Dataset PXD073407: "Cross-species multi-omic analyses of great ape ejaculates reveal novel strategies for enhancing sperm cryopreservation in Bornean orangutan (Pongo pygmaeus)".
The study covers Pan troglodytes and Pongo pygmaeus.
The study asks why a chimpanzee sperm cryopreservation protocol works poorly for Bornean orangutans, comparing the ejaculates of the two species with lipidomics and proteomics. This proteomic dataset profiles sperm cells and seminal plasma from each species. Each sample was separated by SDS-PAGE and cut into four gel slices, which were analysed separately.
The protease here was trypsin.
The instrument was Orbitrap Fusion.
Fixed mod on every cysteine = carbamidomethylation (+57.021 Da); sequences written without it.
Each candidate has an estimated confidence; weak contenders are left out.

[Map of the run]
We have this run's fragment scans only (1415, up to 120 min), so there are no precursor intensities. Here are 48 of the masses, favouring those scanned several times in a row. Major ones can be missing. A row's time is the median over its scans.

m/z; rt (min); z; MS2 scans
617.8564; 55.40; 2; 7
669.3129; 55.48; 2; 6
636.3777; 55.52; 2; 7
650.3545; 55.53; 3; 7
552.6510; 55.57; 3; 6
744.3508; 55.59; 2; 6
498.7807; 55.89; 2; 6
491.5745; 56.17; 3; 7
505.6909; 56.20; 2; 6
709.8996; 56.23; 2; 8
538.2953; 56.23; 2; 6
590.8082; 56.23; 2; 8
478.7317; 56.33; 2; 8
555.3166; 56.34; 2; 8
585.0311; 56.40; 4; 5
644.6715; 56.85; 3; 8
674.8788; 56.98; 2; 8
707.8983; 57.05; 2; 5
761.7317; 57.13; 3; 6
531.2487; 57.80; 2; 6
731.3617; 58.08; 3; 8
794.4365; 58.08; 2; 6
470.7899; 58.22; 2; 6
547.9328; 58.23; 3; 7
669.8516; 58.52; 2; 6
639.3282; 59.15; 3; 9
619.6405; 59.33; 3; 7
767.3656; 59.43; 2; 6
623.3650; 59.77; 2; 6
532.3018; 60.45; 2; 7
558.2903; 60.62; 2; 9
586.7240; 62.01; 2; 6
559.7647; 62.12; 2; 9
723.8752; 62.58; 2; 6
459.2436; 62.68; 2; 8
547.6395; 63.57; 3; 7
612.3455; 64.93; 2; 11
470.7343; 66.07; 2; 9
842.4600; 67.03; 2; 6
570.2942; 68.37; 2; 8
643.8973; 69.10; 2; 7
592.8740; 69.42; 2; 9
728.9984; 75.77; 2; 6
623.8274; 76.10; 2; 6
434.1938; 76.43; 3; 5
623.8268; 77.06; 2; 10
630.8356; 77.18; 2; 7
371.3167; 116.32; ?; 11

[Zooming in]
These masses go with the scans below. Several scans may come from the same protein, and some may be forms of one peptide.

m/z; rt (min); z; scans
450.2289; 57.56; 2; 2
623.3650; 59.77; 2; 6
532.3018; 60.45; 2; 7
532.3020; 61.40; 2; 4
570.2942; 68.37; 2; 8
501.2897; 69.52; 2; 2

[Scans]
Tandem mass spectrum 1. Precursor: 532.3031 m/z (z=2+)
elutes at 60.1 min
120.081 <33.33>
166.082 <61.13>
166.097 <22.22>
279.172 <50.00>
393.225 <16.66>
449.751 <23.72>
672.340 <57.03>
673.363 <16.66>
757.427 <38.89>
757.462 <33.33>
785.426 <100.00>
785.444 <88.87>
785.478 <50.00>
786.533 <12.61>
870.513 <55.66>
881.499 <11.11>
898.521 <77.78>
Assignment: RPPSSFLLF
How sure: fair
Source protein: High mobility group protein B4 (CK820_G0048876, A0A2J8JC71, Pan troglodytes), if the peptide is right
Annotation: 279.172 -> y2, 672.340 -> b6, 785.426 -> b7, 393.225 -> b7^2, 898.521 -> b8, 881.499 -> b8-NH3, 120.081 -> immonium F

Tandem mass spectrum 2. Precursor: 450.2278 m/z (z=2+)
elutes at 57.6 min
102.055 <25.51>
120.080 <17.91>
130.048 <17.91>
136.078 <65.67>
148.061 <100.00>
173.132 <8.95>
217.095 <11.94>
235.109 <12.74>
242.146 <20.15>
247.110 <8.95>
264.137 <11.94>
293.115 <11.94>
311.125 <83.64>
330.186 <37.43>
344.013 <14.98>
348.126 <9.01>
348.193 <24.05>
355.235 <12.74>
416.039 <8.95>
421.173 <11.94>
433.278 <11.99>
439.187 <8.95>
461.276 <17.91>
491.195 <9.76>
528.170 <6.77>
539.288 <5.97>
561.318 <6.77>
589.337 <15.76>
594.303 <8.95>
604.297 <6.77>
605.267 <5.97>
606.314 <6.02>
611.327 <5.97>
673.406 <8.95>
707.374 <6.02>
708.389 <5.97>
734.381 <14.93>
Assignment: FSLLQYE
How sure: firm
Source protein: Adenine phosphoribosyltransferase (APRT, H2QBQ7, Pan troglodytes)
Annotation: 148.061 -> y1, 311.125 -> y2, 439.187 -> y3, 235.109 -> b2, 348.193 -> b3, 461.276 -> b4, 589.337 -> b5, 130.048 -> y1-H2O, 293.115 -> y2-H2O, 421.173 -> y3-H2O, 217.095 -> b2-H2O, 330.186 -> b3-H2O, 355.235 -> LLQ internal, 102.055 -> immonium E, 120.080 -> immonium F, 136.078 -> immonium Y

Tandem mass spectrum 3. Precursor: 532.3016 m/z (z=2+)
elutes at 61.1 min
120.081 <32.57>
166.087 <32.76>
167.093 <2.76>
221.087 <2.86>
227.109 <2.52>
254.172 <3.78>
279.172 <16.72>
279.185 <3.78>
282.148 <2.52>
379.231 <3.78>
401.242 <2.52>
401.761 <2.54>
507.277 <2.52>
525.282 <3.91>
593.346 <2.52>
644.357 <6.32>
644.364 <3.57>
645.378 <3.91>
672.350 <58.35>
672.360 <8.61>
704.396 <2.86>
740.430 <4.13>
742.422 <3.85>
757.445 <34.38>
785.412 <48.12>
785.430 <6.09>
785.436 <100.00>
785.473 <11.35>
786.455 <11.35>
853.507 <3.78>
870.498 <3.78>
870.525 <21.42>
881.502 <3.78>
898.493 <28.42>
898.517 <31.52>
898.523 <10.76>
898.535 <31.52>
Assignment: RPPSSFLLF
How sure: firm
Source protein: High mobility group protein B4 (CK820_G0048876, A0A2J8JC71, Pan troglodytes)
Annotation: 166.087 -> y1, 279.172 -> y2, 525.282 -> b5, 672.350 -> b6, 785.430 -> b7, 898.517 -> b8, 507.277 -> b5-H2O, 881.502 -> b8-NH3, 644.357 -> a6, 870.525 -> a8, 282.148 -> PPS internal, 120.081 -> immonium F

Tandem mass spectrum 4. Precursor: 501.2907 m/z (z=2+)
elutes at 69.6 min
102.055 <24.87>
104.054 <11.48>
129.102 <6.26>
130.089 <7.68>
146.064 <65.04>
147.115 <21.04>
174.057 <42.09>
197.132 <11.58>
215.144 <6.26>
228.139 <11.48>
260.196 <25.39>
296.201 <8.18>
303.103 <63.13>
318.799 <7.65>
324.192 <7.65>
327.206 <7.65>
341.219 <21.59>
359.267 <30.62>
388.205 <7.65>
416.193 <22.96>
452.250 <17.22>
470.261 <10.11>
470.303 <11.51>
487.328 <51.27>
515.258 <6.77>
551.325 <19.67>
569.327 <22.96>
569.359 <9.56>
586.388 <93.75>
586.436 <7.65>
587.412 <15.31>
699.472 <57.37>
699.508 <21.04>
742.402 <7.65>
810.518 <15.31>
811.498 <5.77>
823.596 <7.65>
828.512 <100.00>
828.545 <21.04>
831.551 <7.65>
Assignment: [+42.0106]-MELVQVLK
How sure: good
Source protein: NADH dehydrogenase [ubiquinone] 1 alpha subcomplex subunit 12 (NDUFA12, Q0MQ85, Pongo pygmaeus)
Annotation: 147.115 -> y1, 260.196 -> y2, 359.267 -> y3, 487.328 -> y4, 586.388 -> y5, 699.472 -> y6, 828.512 -> y7, 174.057 -> b1, 303.103 -> b2, 416.193 -> b3, 515.258 -> b4, 129.102 -> y1-H2O, 130.089 -> y1-NH3, 470.303 -> y4-NH3, 569.359 -> y5-NH3, 810.518 -> y7-H2O, 811.498 -> y7-NH3, 146.064 -> a1, 327.206 -> VQV internal, 341.219 -> LVQ internal, 470.261 -> ELVQ internal, 102.055 -> immonium E, 104.054 -> immonium M

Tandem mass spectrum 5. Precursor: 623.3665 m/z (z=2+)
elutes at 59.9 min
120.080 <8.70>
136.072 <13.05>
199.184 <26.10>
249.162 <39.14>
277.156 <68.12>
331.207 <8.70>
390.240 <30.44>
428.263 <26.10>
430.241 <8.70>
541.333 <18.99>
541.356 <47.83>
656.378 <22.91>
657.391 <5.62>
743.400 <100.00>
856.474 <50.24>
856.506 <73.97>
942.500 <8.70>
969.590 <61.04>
Assignment: YLLLSDLPGVR
How sure: good
Source protein: ATP synthase subunit s, mitochondrial (DMAC2L, A0A6D2WBS8, Pan troglodytes)
Annotation: 331.207 -> y3, 428.263 -> y4, 541.356 -> y5, 656.378 -> y6, 743.400 -> y7, 856.474 -> y8, 969.590 -> y9, 277.156 -> b2, 390.240 -> b3, 249.162 -> a2

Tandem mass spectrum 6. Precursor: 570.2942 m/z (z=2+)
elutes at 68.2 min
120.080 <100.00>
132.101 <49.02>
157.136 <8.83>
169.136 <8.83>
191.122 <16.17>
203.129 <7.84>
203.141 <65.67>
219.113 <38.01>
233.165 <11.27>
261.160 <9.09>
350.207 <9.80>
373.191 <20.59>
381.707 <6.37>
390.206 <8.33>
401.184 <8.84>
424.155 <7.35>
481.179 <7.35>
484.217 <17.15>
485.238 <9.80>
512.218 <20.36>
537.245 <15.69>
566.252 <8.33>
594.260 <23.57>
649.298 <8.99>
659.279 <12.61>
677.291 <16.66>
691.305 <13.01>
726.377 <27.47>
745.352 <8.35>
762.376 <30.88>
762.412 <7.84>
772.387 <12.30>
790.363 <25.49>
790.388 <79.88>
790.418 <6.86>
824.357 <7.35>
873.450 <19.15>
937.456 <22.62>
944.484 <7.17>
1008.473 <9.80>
Assignment: IFEM[+15.9949]GPVFAL
How sure: good
Source protein: Cytochrome c oxidase subunit 2 (MT-CO2, Q37605, Pongo pygmaeus)
Annotation: 132.101 -> y1, 203.141 -> y2, 350.207 -> y3, 261.160 -> b2, 390.206 -> b3, 537.245 -> b4, 594.260 -> b5, 691.305 -> b6, 790.388 -> b7, 937.456 -> b8, 1008.473 -> b9, 873.450 -> b8-CH4SO, 944.484 -> b9-CH4SO, 233.165 -> a2, 219.113 -> FA internal, 401.184 -> M[+15.9949]GPV internal, 424.155 -> FEM[+15.9949] internal, 481.179 -> FEM[+15.9949]G internal, 120.080 -> immonium F

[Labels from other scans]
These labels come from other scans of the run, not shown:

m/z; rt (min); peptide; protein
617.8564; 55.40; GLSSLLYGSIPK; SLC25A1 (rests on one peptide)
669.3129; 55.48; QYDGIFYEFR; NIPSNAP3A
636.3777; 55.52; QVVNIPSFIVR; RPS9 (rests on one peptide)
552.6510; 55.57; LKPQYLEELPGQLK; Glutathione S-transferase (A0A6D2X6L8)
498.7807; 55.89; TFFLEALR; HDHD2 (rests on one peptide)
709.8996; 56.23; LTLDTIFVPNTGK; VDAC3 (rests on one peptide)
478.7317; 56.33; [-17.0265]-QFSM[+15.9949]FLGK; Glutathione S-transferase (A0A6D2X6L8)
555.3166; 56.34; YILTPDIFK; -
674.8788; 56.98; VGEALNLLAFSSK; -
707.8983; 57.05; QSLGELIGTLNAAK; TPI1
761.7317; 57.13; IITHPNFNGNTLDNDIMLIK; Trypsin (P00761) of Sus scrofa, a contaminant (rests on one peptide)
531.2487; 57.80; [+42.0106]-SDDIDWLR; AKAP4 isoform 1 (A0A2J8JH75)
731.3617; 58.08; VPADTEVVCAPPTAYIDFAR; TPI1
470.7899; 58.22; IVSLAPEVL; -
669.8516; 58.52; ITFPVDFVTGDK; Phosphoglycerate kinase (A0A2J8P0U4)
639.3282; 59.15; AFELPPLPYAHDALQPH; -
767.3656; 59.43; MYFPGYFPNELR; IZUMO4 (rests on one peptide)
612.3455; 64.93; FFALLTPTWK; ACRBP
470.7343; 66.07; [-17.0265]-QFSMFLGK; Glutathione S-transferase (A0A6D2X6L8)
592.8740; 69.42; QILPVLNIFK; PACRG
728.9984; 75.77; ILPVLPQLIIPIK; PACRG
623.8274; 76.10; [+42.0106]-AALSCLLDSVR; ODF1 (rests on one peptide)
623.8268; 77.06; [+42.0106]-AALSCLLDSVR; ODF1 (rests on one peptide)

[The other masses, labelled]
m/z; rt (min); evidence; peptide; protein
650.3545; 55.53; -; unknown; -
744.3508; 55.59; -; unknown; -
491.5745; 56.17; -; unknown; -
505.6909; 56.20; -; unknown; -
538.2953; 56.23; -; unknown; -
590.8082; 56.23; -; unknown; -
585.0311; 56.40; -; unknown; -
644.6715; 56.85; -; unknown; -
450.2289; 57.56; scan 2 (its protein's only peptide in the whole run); FSLLQYE; APRT (rests on one peptide)
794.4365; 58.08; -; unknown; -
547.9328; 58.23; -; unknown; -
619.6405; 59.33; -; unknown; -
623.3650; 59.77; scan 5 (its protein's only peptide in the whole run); YLLLSDLPGVR; DMAC2L (rests on one peptide)
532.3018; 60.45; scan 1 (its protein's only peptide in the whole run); RPPSSFLLF (uncertain); High mobility group protein B4 (A0A2J8JC71), if the peptide is right (rests on one peptide)
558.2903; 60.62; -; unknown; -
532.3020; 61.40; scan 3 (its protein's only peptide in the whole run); RPPSSFLLF; High mobility group protein B4 (A0A2J8JC71) (rests on one peptide)
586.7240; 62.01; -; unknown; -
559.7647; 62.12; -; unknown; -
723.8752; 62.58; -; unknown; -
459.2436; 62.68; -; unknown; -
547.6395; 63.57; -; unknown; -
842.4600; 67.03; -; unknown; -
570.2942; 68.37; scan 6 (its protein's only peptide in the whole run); IFEM[+15.9949]GPVFAL; MT-CO2 (rests on one peptide)
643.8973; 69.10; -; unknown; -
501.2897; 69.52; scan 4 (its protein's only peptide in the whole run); [+42.0106]-MELVQVLK; NDUFA12 (rests on one peptide)
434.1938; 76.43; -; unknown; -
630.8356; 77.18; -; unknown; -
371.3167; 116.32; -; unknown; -